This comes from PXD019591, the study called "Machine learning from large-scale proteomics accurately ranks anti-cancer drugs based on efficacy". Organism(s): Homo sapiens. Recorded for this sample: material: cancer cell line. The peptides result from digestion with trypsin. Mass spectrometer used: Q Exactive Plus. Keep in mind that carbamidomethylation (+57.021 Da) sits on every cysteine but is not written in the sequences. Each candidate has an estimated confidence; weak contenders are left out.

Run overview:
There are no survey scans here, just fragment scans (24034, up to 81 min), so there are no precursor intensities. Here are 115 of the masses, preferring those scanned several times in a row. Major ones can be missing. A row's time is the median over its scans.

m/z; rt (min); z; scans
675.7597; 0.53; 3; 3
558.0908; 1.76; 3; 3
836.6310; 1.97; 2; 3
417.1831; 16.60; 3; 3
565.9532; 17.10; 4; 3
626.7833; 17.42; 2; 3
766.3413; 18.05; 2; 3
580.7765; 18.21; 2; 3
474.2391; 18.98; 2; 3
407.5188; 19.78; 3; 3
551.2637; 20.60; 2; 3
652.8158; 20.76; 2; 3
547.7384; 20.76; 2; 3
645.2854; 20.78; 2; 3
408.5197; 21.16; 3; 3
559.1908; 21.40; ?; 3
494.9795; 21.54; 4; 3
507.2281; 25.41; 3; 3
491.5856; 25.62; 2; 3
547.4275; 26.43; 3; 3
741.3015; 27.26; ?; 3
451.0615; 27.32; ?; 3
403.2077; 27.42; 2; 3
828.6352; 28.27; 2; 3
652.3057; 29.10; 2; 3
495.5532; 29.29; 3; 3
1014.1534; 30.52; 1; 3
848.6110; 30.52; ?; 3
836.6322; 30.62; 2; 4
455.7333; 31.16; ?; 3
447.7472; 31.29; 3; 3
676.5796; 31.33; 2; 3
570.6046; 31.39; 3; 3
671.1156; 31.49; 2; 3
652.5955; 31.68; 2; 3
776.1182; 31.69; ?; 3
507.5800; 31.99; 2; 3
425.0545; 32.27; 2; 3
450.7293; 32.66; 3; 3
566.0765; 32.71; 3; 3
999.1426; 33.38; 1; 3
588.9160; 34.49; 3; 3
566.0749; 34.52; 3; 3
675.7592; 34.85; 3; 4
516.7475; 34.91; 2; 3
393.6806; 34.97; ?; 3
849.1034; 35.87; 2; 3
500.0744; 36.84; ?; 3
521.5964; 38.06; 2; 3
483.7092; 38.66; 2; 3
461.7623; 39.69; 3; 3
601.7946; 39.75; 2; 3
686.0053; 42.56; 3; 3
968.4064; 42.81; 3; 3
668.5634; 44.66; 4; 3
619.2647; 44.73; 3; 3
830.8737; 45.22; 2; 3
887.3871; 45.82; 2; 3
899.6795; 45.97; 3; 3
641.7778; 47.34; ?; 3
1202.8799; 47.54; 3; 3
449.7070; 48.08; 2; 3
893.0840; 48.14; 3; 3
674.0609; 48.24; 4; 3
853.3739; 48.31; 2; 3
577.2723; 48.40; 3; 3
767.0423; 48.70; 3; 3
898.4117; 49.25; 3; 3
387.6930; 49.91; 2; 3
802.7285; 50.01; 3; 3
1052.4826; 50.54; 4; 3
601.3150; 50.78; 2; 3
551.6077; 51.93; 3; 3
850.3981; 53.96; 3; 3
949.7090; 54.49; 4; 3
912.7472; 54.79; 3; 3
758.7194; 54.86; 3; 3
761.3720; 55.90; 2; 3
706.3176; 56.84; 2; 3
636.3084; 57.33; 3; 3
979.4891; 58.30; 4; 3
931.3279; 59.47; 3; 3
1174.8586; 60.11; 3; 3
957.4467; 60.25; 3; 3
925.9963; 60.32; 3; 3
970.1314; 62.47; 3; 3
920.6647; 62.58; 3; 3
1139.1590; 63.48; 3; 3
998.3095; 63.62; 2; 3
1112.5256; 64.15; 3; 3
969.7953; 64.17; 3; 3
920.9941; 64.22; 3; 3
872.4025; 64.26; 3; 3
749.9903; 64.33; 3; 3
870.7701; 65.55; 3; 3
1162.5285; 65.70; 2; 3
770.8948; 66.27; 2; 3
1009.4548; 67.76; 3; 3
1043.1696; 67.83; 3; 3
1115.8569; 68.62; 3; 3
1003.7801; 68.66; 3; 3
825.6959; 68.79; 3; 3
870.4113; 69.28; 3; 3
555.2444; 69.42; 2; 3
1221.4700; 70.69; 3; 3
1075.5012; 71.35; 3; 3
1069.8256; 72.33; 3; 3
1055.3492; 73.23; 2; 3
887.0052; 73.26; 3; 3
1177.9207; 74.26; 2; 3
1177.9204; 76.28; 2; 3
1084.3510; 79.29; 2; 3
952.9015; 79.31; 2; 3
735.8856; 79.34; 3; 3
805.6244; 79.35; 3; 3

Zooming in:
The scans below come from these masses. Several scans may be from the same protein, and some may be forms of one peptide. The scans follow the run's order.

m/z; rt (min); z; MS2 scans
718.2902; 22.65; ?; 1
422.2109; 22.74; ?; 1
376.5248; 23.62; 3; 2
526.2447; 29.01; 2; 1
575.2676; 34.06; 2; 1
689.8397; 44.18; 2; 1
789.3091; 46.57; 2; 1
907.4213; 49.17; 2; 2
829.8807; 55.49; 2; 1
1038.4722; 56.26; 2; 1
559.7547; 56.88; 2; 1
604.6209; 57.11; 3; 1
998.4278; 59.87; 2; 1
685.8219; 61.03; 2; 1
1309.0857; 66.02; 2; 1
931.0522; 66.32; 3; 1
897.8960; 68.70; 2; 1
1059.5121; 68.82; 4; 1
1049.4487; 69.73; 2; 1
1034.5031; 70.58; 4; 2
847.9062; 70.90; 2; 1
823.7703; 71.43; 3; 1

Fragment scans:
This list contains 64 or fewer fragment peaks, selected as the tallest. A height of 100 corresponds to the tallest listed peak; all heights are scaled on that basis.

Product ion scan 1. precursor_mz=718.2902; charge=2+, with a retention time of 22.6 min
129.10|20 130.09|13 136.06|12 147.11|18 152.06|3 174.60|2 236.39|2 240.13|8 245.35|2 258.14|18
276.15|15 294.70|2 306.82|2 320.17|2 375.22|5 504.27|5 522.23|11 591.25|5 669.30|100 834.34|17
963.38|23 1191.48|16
Annotated peaks:
129.10: y1-H2O+
130.09: y1-NH3+
147.11: y1+
258.14: y2-H2O+
276.15: y2+
320.17: b2+
375.22: y3+
504.27: y4+
522.23: b4+
591.25: b5-H3PO4+
669.30: p-H3PO4++
834.34: b7-H3PO4+
963.38: b8-H3PO4+
1191.48: b10-H3PO4+
ID: YRSDS(ph)QDEVEK (high, 98%)
From: Mitochondrial fission regulator 1 (MTFR1, Q15390)

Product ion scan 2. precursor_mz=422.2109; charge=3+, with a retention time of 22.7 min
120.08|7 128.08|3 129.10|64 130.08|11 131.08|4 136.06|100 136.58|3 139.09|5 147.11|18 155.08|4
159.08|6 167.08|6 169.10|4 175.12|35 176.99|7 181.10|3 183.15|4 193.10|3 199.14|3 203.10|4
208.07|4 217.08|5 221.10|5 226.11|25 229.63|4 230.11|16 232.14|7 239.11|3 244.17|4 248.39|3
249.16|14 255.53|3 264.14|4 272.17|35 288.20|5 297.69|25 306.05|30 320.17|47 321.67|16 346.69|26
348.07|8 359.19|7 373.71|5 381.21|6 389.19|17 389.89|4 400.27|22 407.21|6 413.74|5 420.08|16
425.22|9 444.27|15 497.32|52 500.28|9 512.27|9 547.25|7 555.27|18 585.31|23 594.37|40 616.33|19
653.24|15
Annotated peaks:
175.12: y1+
249.16: y4++
297.69: y5++
320.17: b2+
389.19: b3-H2O+
400.27: y3+
407.21: b3+
497.32: y4+
594.37: y5+
653.24: b5-H2O+
ID: RYSPS(ph)PPPKR (low, 55%); else RYS(ph)PSPPPKR (low, 40%)
Same sequence; the site is what is uncertain.
From: Serine/arginine repetitive matrix protein 1 (SRRM1, Q8IYB3)

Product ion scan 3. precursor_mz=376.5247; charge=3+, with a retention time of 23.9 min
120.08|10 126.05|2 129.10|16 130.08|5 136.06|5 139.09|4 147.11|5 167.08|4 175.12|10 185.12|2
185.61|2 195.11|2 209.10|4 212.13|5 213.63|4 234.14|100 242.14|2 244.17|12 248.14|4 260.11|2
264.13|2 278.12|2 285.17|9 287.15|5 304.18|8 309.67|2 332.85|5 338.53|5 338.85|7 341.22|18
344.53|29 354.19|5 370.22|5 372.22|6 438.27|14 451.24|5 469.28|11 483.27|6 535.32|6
Annotated peaks:
129.10: y1-H2O+
147.11: y1+
244.17: y2+
248.14: b5-H3PO4++
341.22: y3+
438.27: y4+
535.32: y5+
ID: RTAS(ph)PPPPPK (fairly high, 95%)
From: Serine/arginine repetitive matrix protein 1 (SRRM1, Q8IYB3)

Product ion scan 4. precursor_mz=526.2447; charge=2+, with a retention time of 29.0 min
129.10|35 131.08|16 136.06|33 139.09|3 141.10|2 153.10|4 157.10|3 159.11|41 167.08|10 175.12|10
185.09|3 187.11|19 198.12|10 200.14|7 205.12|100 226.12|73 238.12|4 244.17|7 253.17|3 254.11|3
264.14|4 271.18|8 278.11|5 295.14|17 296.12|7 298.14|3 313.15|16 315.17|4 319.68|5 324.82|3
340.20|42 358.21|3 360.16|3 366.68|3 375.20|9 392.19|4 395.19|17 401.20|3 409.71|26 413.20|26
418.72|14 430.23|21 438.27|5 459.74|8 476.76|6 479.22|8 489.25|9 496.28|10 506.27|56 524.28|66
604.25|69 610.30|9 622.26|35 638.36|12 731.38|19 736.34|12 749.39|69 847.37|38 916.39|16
Annotated peaks:
157.10: int PS-CO
167.08: int PS-H2O
185.09: int PS
187.11: y2-H2O+
198.12: int PQ-CO
200.14: b2+
205.12: y2+
226.12: int PQ
253.17: b3-H2O+
271.18: b3+
295.14: int SPQ-H2O
313.15: int SPQ
315.17: y3-H2O+
340.20: b4-H3PO4+
360.16: b7++
375.20: b8-H3PO4++
413.20: y4-NH3+
418.72: b9-H3PO4++
430.23: y4+
524.28: b6-H3PO4+
604.25: b6-H2O+
622.26: b6+
749.39: b8-H3PO4+
847.37: b8+
916.39: b9-H2O+
ID: KAAS(ph)PSPQSV (fairly high, 90%); else KAASPS(ph)PQSV (very low, 10%)
Same sequence; the site is what is uncertain.
From: Serine/arginine repetitive matrix protein 1 (SRRM1, Q8IYB3)

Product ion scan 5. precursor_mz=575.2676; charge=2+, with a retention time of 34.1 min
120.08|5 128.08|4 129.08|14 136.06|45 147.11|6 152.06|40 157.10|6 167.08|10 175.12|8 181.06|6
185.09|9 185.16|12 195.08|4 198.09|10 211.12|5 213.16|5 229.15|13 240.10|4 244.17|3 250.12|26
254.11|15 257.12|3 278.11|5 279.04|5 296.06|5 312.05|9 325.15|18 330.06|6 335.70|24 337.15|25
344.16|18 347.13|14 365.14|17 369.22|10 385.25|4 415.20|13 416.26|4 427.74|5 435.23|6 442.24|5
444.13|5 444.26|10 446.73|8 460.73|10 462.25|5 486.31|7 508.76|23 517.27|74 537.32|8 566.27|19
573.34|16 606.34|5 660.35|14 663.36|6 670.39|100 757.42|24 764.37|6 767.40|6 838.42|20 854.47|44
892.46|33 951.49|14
Annotated peaks:
198.09: b2-H3PO4+
229.15: y2+
279.04: b2-NH3+
296.06: b2+
335.70: y6++
385.25: y3+
427.74: y8++
442.24: int PSTR
460.73: b9-H3PO4++
462.25: y9-H3PO4++
486.31: y4+
566.27: p-H2O++
573.34: y5+
670.39: y6+
757.42: y7+
854.47: y8+
ID: QS(ph)PSPSTRPI (high, 99%)
From: Serine/arginine repetitive matrix protein 1 (SRRM1, Q8IYB3)

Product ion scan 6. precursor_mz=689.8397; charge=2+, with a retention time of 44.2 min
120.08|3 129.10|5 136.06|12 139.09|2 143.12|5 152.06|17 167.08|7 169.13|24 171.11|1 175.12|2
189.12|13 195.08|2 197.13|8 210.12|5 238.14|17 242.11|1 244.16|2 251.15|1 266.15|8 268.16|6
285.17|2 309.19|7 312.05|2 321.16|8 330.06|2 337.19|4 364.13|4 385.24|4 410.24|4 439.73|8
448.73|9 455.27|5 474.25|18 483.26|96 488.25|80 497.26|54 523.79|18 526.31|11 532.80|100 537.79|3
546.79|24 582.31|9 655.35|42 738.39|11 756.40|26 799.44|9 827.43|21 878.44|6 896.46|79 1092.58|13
Annotated peaks:
171.11: y2-H2O+
189.12: y2+
268.16: int PVA
285.17: b2+
364.13: int S(ph)PV
385.24: y4+
448.73: b9-H3PO4++
455.27: b4+
497.26: b10-H3PO4++
526.31: b5+
546.79: b11-H3PO4++
582.31: b12-H3PO4++
655.35: b6+
738.39: b7-H2O+
756.40: b7+
799.44: a8+
827.43: b8+
896.46: b9-H3PO4+
1092.58: b11-H3PO4+
ID: RQGLAETAS(ph)PVAV (high, 99%)
From: Pericentriolar material 1 protein (PCM1, Q15154)

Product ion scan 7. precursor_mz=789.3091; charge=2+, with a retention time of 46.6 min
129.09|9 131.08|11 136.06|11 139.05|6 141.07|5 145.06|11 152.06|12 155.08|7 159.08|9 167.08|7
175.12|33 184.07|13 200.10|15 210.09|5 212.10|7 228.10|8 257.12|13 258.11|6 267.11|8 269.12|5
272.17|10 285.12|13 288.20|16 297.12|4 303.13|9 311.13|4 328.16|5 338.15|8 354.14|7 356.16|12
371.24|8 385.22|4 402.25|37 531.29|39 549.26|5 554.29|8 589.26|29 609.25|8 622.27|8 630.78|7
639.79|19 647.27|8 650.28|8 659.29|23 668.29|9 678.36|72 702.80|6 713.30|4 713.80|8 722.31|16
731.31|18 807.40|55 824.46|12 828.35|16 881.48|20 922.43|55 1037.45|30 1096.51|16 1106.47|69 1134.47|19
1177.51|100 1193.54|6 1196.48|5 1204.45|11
Annotated peaks:
131.08: int GT-CO
141.07: int GT-H2O
145.06: b2+
159.08: int GT
175.12: y1+
184.07: b3-H2O+
285.12: b4-H2O+
288.20: y2+
303.13: b4+
356.16: b5-H2O+
385.22: y3-NH3+
402.25: y3+
531.29: y4+
589.26: y10-H3PO4++
639.79: y11-H3PO4++
668.29: y12-H3PO4++
678.36: y5+
807.40: y6+
922.43: y7+
1037.45: y8+
1106.47: y9-H3PO4+
1177.51: y10-H3PO4+
1204.45: y9+
ID: GSGTAS(ph)DDEFENLR (high, 99%)
From: E3 ubiquitin-protein ligase HUWE1 (HUWE1, Q7Z6Z7)

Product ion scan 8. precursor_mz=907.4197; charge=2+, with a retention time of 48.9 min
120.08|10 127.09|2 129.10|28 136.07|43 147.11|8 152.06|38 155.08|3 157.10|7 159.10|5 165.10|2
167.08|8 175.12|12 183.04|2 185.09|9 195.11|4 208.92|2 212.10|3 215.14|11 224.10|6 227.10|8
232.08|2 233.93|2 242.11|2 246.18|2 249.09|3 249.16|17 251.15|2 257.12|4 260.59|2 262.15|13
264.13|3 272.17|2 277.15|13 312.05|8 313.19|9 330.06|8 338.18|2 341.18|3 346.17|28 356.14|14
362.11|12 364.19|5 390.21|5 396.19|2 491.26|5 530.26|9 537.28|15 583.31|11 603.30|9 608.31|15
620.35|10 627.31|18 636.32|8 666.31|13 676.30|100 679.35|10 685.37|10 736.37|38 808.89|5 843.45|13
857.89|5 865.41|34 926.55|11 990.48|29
Annotated peaks:
175.12: y1+
249.16: a2+
262.15: y2+
277.15: b2+
346.17: b3-H2O+
362.11: int PPS(ph)
364.19: b3+
530.26: y10-H3PO4++
627.31: y12-H3PO4++
666.31: y6+
676.30: y12++
990.48: y9+
ID: YLSVPPS(ph)PNISTSESR (high, 99%)
From: Death-inducer obliterator 1 (DIDO1, Q9BTC0)

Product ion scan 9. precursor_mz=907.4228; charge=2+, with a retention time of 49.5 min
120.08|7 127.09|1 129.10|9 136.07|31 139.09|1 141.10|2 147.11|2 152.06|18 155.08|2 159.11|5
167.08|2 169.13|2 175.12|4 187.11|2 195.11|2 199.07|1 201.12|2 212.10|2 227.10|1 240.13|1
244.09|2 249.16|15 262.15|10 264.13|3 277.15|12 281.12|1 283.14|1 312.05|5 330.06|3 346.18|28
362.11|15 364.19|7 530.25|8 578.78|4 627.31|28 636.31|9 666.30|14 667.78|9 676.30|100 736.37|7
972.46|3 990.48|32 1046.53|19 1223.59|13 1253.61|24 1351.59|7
The same precursor as scan 8. The peaks in common include scan 8's b2+, b3+, y1+, y2+, y6+, y9+ and y12++.
Annotated peaks:
159.11: int SV-CO
175.12: y1+
187.11: int SV
195.11: int PP
201.12: int LS
212.10: int PN
249.16: a2+
262.15: y2+
277.15: b2+
346.18: b3-H2O+
362.11: int PPS(ph)
364.19: b3+
530.25: y10-H3PO4++
578.78: y11-H3PO4++
627.31: y12-H3PO4++
666.30: y6+
667.78: y12-NH3++
676.30: y12++
990.48: y9+
1253.61: y12-H3PO4+
1351.59: y12+
ID: YLSVPPS(ph)PNISTSESR (high, 99%)
From: Death-inducer obliterator 1 (DIDO1, Q9BTC0)

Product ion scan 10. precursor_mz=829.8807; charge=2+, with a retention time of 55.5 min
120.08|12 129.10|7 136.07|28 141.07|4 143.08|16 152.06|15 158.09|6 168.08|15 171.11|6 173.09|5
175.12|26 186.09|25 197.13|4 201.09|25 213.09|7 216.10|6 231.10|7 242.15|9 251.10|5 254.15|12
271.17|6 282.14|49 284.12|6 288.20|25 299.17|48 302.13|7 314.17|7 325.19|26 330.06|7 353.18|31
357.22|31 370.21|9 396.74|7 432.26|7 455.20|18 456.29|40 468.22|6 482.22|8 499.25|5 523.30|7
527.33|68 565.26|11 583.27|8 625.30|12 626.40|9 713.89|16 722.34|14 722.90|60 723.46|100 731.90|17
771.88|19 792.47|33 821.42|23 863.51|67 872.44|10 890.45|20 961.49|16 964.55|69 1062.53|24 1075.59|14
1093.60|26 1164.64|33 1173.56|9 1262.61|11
Annotated peaks:
158.09: a2+
168.08: b2-H2O+
173.09: int TA
175.12: y1+
186.09: b2+
197.13: int PV
201.09: int AE
213.09: int ET-H2O
231.10: int ET
242.15: int GLA
271.17: a3+
282.14: b3-NH3+
284.12: int AET-H2O
288.20: y2+
299.17: b3+
302.13: int AET
314.17: int LAE
353.18: b4-NH3+
357.22: y3-H3PO4+
370.21: b4+
455.20: y3+
456.29: y4-H3PO4+
482.22: b5-NH3+
499.25: b5+
527.33: y5-H3PO4+
583.27: b6-NH3+
625.30: y5+
626.40: y6-H3PO4+
723.46: y7-H3PO4+
821.42: y7+
890.45: y8-H3PO4+
961.49: y9-H3PO4+
1062.53: y10-H3PO4+
1262.61: y12-H3PO4+
ID: QGLAETAS(ph)PVAVS(ph)LR (high, 99%)
From: Pericentriolar material 1 protein (PCM1, Q15154)

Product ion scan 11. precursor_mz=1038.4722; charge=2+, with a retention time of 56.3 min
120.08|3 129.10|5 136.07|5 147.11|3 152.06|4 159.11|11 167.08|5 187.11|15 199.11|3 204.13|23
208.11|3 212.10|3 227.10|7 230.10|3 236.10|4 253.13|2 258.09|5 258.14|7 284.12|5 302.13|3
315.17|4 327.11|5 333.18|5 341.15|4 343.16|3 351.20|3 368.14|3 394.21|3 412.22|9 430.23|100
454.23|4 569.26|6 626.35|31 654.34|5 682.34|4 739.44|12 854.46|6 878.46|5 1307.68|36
Annotated peaks:
120.08: imm F
129.10: y1-H2O+
147.11: y1+
187.11: y2-NH3+
199.11: int PE-CO
204.13: y2+
227.10: int PE
284.12: int PEG
315.17: y3-H2O+
333.18: y3+
412.22: y4-H2O+
430.23: y4+
ID: KVCVM(ox)TKIFY(ph)LS(ph)PEGK (very low, 35%); else KVCVM(ox)T(ph)KIFYLS(ph)PEGK (very low, 30%); else anything else (very low, 35%)
Same sequence; the site is what is uncertain.
From: Schlafen family member 12-like (SLFN12L, Q6IEE8), if the peptide is right

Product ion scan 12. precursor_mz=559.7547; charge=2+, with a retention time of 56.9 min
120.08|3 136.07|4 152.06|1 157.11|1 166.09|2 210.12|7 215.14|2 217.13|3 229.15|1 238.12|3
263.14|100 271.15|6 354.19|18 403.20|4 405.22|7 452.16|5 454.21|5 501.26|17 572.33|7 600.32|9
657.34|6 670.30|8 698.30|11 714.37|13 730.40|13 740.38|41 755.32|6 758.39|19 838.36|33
Annotated peaks:
120.08: imm F
166.09: y1+
263.14: y2+
271.15: b2+
354.19: b3-H3PO4+
403.20: y4-H2O+
452.16: b3+
501.26: b4-H3PO4+
600.32: b5-H3PO4+
657.34: b6-H3PO4+
670.30: a5+
698.30: b5+
755.32: b6+
758.39: b7-H3PO4+
838.36: b7-H2O+
ID: RNT(ph)FVGTPF (high, 99%)
From: Serine/threonine-protein kinase 26 (STK26, Q9P289) (or a close relative)

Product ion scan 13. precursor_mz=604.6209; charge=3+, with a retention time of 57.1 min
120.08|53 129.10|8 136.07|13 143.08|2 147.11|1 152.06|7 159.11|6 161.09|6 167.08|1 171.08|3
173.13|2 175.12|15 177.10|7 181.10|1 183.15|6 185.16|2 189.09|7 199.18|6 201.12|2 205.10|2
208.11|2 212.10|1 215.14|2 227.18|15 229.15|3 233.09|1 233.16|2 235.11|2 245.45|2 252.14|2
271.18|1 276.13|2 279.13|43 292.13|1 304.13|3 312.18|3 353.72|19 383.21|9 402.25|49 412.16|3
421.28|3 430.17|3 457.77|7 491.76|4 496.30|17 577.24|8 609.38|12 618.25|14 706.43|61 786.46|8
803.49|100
Annotated peaks:
120.08: imm F
161.09: a2+
171.08: b2-H2O+
175.12: y1+
177.10: int GF-CO
189.09: b2+
199.18: int LL-CO
205.10: int GF
227.18: int LL
235.11: int FS
276.13: int FQ
292.13: int FSG
312.18: y2+
353.72: y6++
383.21: y3+
402.25: y7++
421.28: int PPLL
457.77: y8-NH3++
496.30: y4+
609.38: y5+
706.43: y6+
786.46: y7-NH3+
803.49: y7+
ID: TSSS(ph)FSGFQPPLLAHR (low, 40%); else TSSSFS(ph)GFQPPLLAHR (very low, 25%); else TSS(ph)SFSGFQPPLLAHR (very low, 25%)
Same sequence; the site is what is uncertain.
From: Differentially expressed in FDCP 6 homolog (DEF6, Q9H4E7)

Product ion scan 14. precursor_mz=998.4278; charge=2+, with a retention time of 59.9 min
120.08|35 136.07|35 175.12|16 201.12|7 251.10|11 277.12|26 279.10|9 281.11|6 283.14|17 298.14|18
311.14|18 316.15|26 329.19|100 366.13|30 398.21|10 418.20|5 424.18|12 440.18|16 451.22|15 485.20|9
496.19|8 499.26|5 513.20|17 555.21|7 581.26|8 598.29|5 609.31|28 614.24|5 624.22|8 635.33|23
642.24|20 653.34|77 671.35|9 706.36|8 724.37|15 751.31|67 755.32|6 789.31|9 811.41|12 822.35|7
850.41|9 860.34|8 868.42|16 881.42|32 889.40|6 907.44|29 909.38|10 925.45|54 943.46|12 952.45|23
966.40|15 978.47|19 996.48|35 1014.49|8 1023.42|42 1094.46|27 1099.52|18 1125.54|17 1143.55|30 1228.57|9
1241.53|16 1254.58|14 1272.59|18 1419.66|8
Annotated peaks:
120.08: imm F
136.07: imm Y
175.12: y1+
201.12: b2+
251.10: int DY-CO
277.12: int FE
279.10: int DY
283.14: int YF-CO
298.14: b3-H2O+
311.14: int YF
316.15: b3+
329.19: y3+
366.13: int SDY
398.21: y4-H3PO4+
424.18: int FEF
440.18: int YFE
496.19: y4+
499.26: y5-H3PO4+
513.20: int SDYF
555.21: int DYFE
653.34: y7-H3PO4+
724.37: y8-H3PO4+
751.31: y7+
755.32: b6+
811.41: y9-H3PO4+
822.35: y8+
868.42: y10-H3PO4+
909.38: y9+
925.45: y11-H3PO4+
966.40: y10+
996.48: y12-H3PO4+
1023.42: y11+
1094.46: y12+
1143.55: y13-H3PO4+
1241.53: y13+
1272.59: y14-H3PO4+
1419.66: y15-H3PO4+
ID: ISDYFEFAGGSAPGTS(ph)PGR (high, 99%)
From: Serine/threonine-protein kinase tousled-like 2 (TLK2, Q86UE8)

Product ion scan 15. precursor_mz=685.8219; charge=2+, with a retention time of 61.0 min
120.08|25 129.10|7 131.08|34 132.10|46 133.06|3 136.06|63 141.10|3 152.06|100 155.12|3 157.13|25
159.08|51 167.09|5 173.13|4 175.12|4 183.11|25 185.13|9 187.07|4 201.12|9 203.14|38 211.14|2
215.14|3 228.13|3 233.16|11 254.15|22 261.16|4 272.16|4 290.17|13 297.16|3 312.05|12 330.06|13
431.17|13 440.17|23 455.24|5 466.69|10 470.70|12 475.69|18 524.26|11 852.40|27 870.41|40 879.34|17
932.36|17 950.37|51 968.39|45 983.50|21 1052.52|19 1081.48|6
Annotated peaks:
120.08: imm F
131.08: int SA-CO
132.10: y1+
159.08: int SA
173.13: int LS-CO
183.11: int LS-H2O
185.13: y2-H2O+
201.12: int LS
203.14: y2+
233.16: a2+
261.16: b2+
272.16: y3-H2O+
290.17: y3+
440.17: b8-H2O++
455.24: b4+
475.69: b9-H2O++
524.26: b5-H3PO4+
870.41: b9-H3PO4+
879.34: b8-H2O+
950.37: b9-H2O+
968.39: b9+
983.50: b10-H3PO4+
ID: LFGHS(ph)STSALSAI (low, 60%); else LFGHSS(ph)TSALSAI (very low, 30%); else LFGHSST(ph)SALSAI (very low, 5%)
Same sequence; the site is what is uncertain.
From: E3 ubiquitin-protein ligase HUWE1 (HUWE1, Q7Z6Z7)

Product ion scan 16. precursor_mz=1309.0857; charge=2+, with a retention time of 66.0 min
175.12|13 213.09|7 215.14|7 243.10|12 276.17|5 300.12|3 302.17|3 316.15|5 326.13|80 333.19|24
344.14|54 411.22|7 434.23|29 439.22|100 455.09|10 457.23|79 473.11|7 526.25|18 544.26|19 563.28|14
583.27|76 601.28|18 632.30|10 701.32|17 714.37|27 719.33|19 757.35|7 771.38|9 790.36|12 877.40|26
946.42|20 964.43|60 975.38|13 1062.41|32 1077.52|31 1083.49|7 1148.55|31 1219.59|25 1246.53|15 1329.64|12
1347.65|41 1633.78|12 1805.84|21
Annotated peaks:
175.12: y1+
215.14: int TL
243.10: b2+
276.17: y2+
302.17: int TLS
316.15: a3+
326.13: b3-H2O+
333.19: y3+
344.14: b3+
434.23: y4+
439.22: b4-H2O+
457.23: b4+
526.25: b5-H2O+
544.26: b5+
563.28: y5+
583.27: b6-H2O+
601.28: b6+
632.30: y6-H3PO4+
714.37: b7+
719.33: y7-H3PO4+
790.36: y8-H3PO4+
877.40: y9-H3PO4+
964.43: y10-H3PO4+
975.38: y9+
1062.41: y10+
1077.52: y11-H3PO4+
1083.49: b12-H2O+
1148.55: y12-H3PO4+
1219.59: y13-H3PO4+
1246.53: y12+
1347.65: y15-H3PO4+
1633.78: y19-H3PO4+
ID: (ac)-AETLSGLGDSGAAGAAALSSASS(ph)ETGTR (fairly high, 90%); else (ac)-AETLSGLGDSGAAGAAALSSAS(ph)SETGTR (very low, 10%)
Same sequence; the site is what is uncertain.
From: Scaffold attachment factor B1 (SAFB, Q15424)

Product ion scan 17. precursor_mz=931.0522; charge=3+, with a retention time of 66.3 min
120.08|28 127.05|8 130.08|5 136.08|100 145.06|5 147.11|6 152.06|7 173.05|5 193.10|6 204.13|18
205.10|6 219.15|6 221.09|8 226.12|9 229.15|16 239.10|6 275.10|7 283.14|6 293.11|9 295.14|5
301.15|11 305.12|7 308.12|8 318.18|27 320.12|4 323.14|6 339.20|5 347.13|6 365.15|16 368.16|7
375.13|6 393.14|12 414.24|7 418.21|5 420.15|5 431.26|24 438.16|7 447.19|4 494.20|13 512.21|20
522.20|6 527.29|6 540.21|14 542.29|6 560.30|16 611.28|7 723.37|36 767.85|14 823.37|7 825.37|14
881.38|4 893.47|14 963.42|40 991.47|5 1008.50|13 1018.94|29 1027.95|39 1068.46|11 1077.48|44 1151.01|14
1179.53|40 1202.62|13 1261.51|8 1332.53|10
Annotated peaks:
120.08: imm F
130.08: y1-NH3+
136.08: imm Y
147.11: y1+
193.10: int GY-CO
204.13: y2+
205.10: int GF
221.09: int GY
275.10: int YE-H2O
293.11: int YE
301.15: y3-NH3+
318.18: y3+
368.16: int YGF
375.13: b4-NH3+
414.24: y4-NH3+
431.26: y4+
522.20: b5-NH3+
542.29: y5-H2O+
560.30: y5+
723.37: y6+
767.85: y14-H3PO4++
825.37: y15-H3PO4++
893.47: y8+
963.42: y17-H3PO4++
991.47: y9-NH3+
1008.50: y9+
1027.95: y18-H3PO4++
1077.48: y19-H3PO4++
1151.01: y20-H3PO4++
1179.53: y21-H3PO4++
ID: NGYGFVEFEDS(ph)RDADDAVYELNGK as its M+1 isotope (fairly high, 90%)
From: Serine/arginine-rich splicing factor 6 (SRSF6, Q13247)

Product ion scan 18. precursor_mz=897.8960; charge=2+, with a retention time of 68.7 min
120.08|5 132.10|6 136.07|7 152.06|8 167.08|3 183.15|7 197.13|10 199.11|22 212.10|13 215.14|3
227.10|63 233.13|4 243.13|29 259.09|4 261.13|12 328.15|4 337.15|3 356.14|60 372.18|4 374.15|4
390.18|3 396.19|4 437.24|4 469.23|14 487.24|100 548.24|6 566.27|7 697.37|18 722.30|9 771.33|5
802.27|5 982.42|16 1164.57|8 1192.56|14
Annotated peaks:
132.10: y1+
199.11: int PE-CO
212.10: b2+
227.10: int PE
243.13: y2-H2O+
259.09: int EE
356.14: int PEE
372.18: y3-H2O+
390.18: y3+
396.19: b4+
437.24: int PLPE
469.23: y4-H2O+
487.24: y4+
697.37: y6+
ID: PNPSSTSS(ph)PYPLPEEI (medium, 65%); else PNPSSTS(ph)SPYPLPEEI (very low, 10%); else PNPSS(ph)TSSPYPLPEEI (very low, 5%); else anything else (very low, 20%)
Same sequence; the site is what is uncertain.
From: Src kinase-associated phosphoprotein 2 (SKAP2, O75563)

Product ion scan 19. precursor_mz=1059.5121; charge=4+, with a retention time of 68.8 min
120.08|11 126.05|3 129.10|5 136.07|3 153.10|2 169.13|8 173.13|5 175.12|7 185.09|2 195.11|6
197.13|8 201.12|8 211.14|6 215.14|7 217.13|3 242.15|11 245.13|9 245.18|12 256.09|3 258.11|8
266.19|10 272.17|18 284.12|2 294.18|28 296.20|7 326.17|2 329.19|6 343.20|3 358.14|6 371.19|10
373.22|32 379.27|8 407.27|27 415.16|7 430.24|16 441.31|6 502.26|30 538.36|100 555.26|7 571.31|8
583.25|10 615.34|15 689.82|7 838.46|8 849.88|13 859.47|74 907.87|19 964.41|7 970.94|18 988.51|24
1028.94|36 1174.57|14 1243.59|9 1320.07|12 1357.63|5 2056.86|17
Annotated peaks:
120.08: imm F
173.13: a2+
175.12: y1+
197.13: int TI-H2O
211.14: int PL
215.14: int TI
217.13: int PF-CO
242.15: int IQ
245.13: int PF
258.11: int QE
272.17: y2+
284.12: int PGE
296.20: b3-H2O+
343.20: int TIQ
371.19: int IQE
373.22: y3+
430.24: y7++
502.26: y4+
571.31: b5+
615.34: y5+
838.46: b8-H2O+
859.47: y7+
907.87: y15++
988.51: y8+
1174.57: y10+
1243.59: y11-H3PO4+
1357.63: y12-H3PO4+
ID: VTIQELTAPLLTTAQAKPGETQEEETNS(ph)GEEPFIETPR (fairly high, 85%); else anything else (very low, 15%)
From: Beclin-1 (BECN1, Q14457)

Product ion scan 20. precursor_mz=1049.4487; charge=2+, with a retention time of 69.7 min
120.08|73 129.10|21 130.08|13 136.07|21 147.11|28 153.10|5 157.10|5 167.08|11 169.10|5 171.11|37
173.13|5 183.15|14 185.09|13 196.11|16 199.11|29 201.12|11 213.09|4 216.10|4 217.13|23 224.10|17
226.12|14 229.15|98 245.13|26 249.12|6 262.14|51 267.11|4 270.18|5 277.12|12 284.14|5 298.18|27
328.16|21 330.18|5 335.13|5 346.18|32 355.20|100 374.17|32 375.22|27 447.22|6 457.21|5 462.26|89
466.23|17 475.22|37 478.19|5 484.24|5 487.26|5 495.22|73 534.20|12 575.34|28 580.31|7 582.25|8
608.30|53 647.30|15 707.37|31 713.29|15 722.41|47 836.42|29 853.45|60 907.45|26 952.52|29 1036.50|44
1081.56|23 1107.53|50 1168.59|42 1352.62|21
Annotated peaks:
120.08: imm F
129.10: y1-H2O+
147.11: y1+
171.11: a2+
173.13: int LS-CO
199.11: b2+
201.12: int LS
216.10: int QS
217.13: int PF-CO
245.13: int PF
249.12: int FE-CO
262.14: y2+
277.12: int FE
328.16: b3-H2O+
346.18: b3+
374.17: int PFE
375.22: y3+
447.22: a4+
457.21: b4-H2O+
462.26: y4+
475.22: b4+
534.20: int PFEC
575.34: y5+
722.41: y6+
836.42: y7-NH3+
853.45: y7+
952.52: y8+
1081.56: y9+
1168.59: y10+
ID: TPFECS(ph)QSEVMFLSLDK (high, 98%)
From: Interleukin-1 receptor-associated kinase 3 (IRAK3, Q9Y616)

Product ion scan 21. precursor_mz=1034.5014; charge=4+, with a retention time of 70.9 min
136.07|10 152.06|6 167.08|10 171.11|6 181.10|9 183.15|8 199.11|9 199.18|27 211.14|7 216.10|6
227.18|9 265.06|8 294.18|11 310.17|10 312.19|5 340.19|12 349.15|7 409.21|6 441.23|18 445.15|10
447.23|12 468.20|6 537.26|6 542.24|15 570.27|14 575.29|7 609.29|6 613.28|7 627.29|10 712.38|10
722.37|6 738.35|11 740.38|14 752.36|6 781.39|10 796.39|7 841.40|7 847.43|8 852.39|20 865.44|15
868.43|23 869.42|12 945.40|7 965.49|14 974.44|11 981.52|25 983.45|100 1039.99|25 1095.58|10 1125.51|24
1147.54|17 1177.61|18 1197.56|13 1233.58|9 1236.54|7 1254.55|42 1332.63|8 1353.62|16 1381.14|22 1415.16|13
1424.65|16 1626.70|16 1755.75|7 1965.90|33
Annotated peaks:
171.11: int GL
181.10: int PT-H2O
183.15: int IP-CO
199.11: int PT
199.18: a2+
211.14: int IP
216.10: int SQ
227.18: b2+
265.06: int PS(ph)
294.18: int IPT-H2O
310.17: y2+
312.19: int IPT
340.19: int PLE
441.23: int PTLE
447.23: y3+
542.24: int PLESD
570.27: int PTLEE
575.29: y4+
613.28: int PLESDA
627.29: int PTLEEG
738.35: y5+
852.39: y6+
965.49: y7+
974.44: y16-H2O++
983.45: y16++
1039.99: y17++
1125.51: y8+
1147.54: y19++
1233.58: y21++
1236.54: y9-H2O+
1254.55: y9+
1332.63: y23++
1353.62: y10+
1424.65: y11+
1626.70: y13+
1755.75: y14+
1965.90: y16+
ID: IIPTLEEGLQLPS(ph)PTATSQLPLESDAVECLNYQHYK (fairly high, 85%); else IIPT(ph)LEEGLQLPSPTATSQLPLESDAVECLNYQHYK (very low, 15%)
Same sequence; the site is what is uncertain.
From: Heterogeneous nuclear ribonucleoprotein K (HNRNPK, P61978)

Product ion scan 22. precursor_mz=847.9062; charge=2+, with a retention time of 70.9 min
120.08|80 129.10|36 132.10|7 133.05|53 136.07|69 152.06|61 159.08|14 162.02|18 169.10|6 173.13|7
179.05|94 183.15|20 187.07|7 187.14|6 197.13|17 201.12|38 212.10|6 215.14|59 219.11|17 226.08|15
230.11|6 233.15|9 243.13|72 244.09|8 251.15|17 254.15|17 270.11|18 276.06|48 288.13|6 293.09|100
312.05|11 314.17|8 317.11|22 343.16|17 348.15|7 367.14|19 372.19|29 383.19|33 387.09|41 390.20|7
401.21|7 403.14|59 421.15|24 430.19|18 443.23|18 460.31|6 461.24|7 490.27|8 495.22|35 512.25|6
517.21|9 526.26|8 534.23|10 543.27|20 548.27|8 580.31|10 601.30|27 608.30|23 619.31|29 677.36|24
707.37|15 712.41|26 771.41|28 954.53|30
Annotated peaks:
120.08: imm F
179.05: y1+
212.10: int ASA-H2O
215.14: a2+
230.11: int ASA
276.06: y2-NH3+
293.09: y2+
317.11: int SND
343.16: int NDL
372.19: b3-H2O+
390.20: b3+
403.14: y3-H2O+
421.15: y3+
430.19: int LSND
443.23: b4-H2O+
461.24: b4+
517.21: y4-NH3+
534.23: y4+
548.27: b5+
601.30: b6-H2O+
619.31: b6+
ID: ELFASALSNDLLQNC (high, 99%)
From: Pericentriolar material 1 protein (PCM1, Q15154)

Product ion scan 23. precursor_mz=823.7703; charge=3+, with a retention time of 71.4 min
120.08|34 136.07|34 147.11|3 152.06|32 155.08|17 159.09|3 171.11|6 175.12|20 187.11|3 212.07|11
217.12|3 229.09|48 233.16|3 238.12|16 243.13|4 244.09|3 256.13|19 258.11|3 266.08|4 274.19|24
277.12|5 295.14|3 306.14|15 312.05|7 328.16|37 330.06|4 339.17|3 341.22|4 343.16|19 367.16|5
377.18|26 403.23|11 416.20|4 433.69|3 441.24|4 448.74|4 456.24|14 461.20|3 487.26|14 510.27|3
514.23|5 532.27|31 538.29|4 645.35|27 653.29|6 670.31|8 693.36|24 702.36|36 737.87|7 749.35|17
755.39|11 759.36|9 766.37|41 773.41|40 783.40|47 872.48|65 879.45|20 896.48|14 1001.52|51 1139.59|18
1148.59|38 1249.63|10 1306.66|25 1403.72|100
Annotated peaks:
120.08: imm F
155.08: int PG
171.11: int VA
175.12: y1+
212.07: b2-NH3+
229.09: b2+
238.12: int PGT-H2O
243.13: int IE
256.13: int PGT
274.19: y2+
277.12: int FE
306.14: int GTF
328.16: b3+
341.22: int NLI
343.16: int IDN
403.23: y3+
441.24: b4+
456.24: int IDNL
532.27: y4+
645.35: y5+
653.29: b6-NH3+
670.31: b6+
693.36: y12-H2O++
702.36: y12++
737.87: y13++
755.39: y6-H2O+
766.37: b7-NH3+
773.41: y6+
783.40: b7+
872.48: y7+
879.45: b8-NH3+
896.48: b8+
1001.52: y8+
1148.59: y9+
1249.63: y10+
1306.66: y11+
1403.72: y12+
ID: NNVIDNLIVAPGTFEVQIEEVR (high, 99%)
From: Interleukin enhancer-binding factor 2 (ILF2, Q12905)

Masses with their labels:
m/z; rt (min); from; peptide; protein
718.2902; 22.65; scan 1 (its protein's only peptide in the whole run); YRSDS(ph)QDEVEK; MTFR1 (rests on one peptide)
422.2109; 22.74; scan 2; RYSPS(ph)PPPKR (site uncertain); SRRM1
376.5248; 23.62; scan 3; RTAS(ph)PPPPPK; SRRM1
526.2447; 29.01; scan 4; KAAS(ph)PSPQSV (site uncertain); SRRM1
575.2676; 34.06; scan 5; QS(ph)PSPSTRPI; SRRM1
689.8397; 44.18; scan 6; RQGLAETAS(ph)PVAV; PCM1
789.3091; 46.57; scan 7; GSGTAS(ph)DDEFENLR; HUWE1
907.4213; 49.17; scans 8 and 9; YLSVPPS(ph)PNISTSESR; DIDO1
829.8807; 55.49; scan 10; QGLAETAS(ph)PVAVS(ph)LR; PCM1
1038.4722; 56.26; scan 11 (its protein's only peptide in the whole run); KVCVM(ox)TKIFY(ph)LS(ph)PEGK (only a guess); SLFN12L, if the peptide is right (rests on one peptide)
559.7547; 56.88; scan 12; RNT(ph)FVGTPF; STK26 (or a close relative)
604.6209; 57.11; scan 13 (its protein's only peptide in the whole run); TSSS(ph)FSGFQPPLLAHR (site uncertain); DEF6 (rests on one peptide)
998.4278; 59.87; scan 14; ISDYFEFAGGSAPGTS(ph)PGR; TLK2
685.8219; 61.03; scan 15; LFGHS(ph)STSALSAI (site uncertain); HUWE1
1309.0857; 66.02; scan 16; (ac)-AETLSGLGDSGAAGAAALSSASS(ph)ETGTR (site uncertain); SAFB
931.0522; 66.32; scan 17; NGYGFVEFEDS(ph)RDADDAVYELNGK as its M+1 isotope; SRSF6
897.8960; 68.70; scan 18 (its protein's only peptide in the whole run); PNPSSTSS(ph)PYPLPEEI (site uncertain); SKAP2 (rests on one peptide)
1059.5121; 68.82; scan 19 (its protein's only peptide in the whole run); VTIQELTAPLLTTAQAKPGETQEEETNS(ph)GEEPFIETPR; BECN1 (rests on one peptide)
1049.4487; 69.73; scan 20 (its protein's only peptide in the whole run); TPFECS(ph)QSEVMFLSLDK; IRAK3 (rests on one peptide)
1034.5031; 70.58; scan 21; IIPTLEEGLQLPS(ph)PTATSQLPLESDAVECLNYQHYK (site uncertain); HNRNPK
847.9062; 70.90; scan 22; ELFASALSNDLLQNC; PCM1
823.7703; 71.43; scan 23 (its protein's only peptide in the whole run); NNVIDNLIVAPGTFEVQIEEVR; ILF2 (rests on one peptide)

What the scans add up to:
- Scans 2, 3, 4 and 5: 4 peptides of Serine/arginine repetitive matrix protein 1 (SRRM1, Q8IYB3). These scans cover residues 603-622, 712-721 and 735-744 of its 904 residues.
- Scans 6, 10 and 22: 3 peptides of Pericentriolar material 1 protein (PCM1, Q15154). These scans cover residues 173-187 and 853-868 of its 2024 residues.
- Scans 7 and 15: 2 peptides of E3 ubiquitin-protein ligase HUWE1 (HUWE1, Q7Z6Z7). These scans cover residues 1902-1915 and 3112-3124 of its 4374 residues.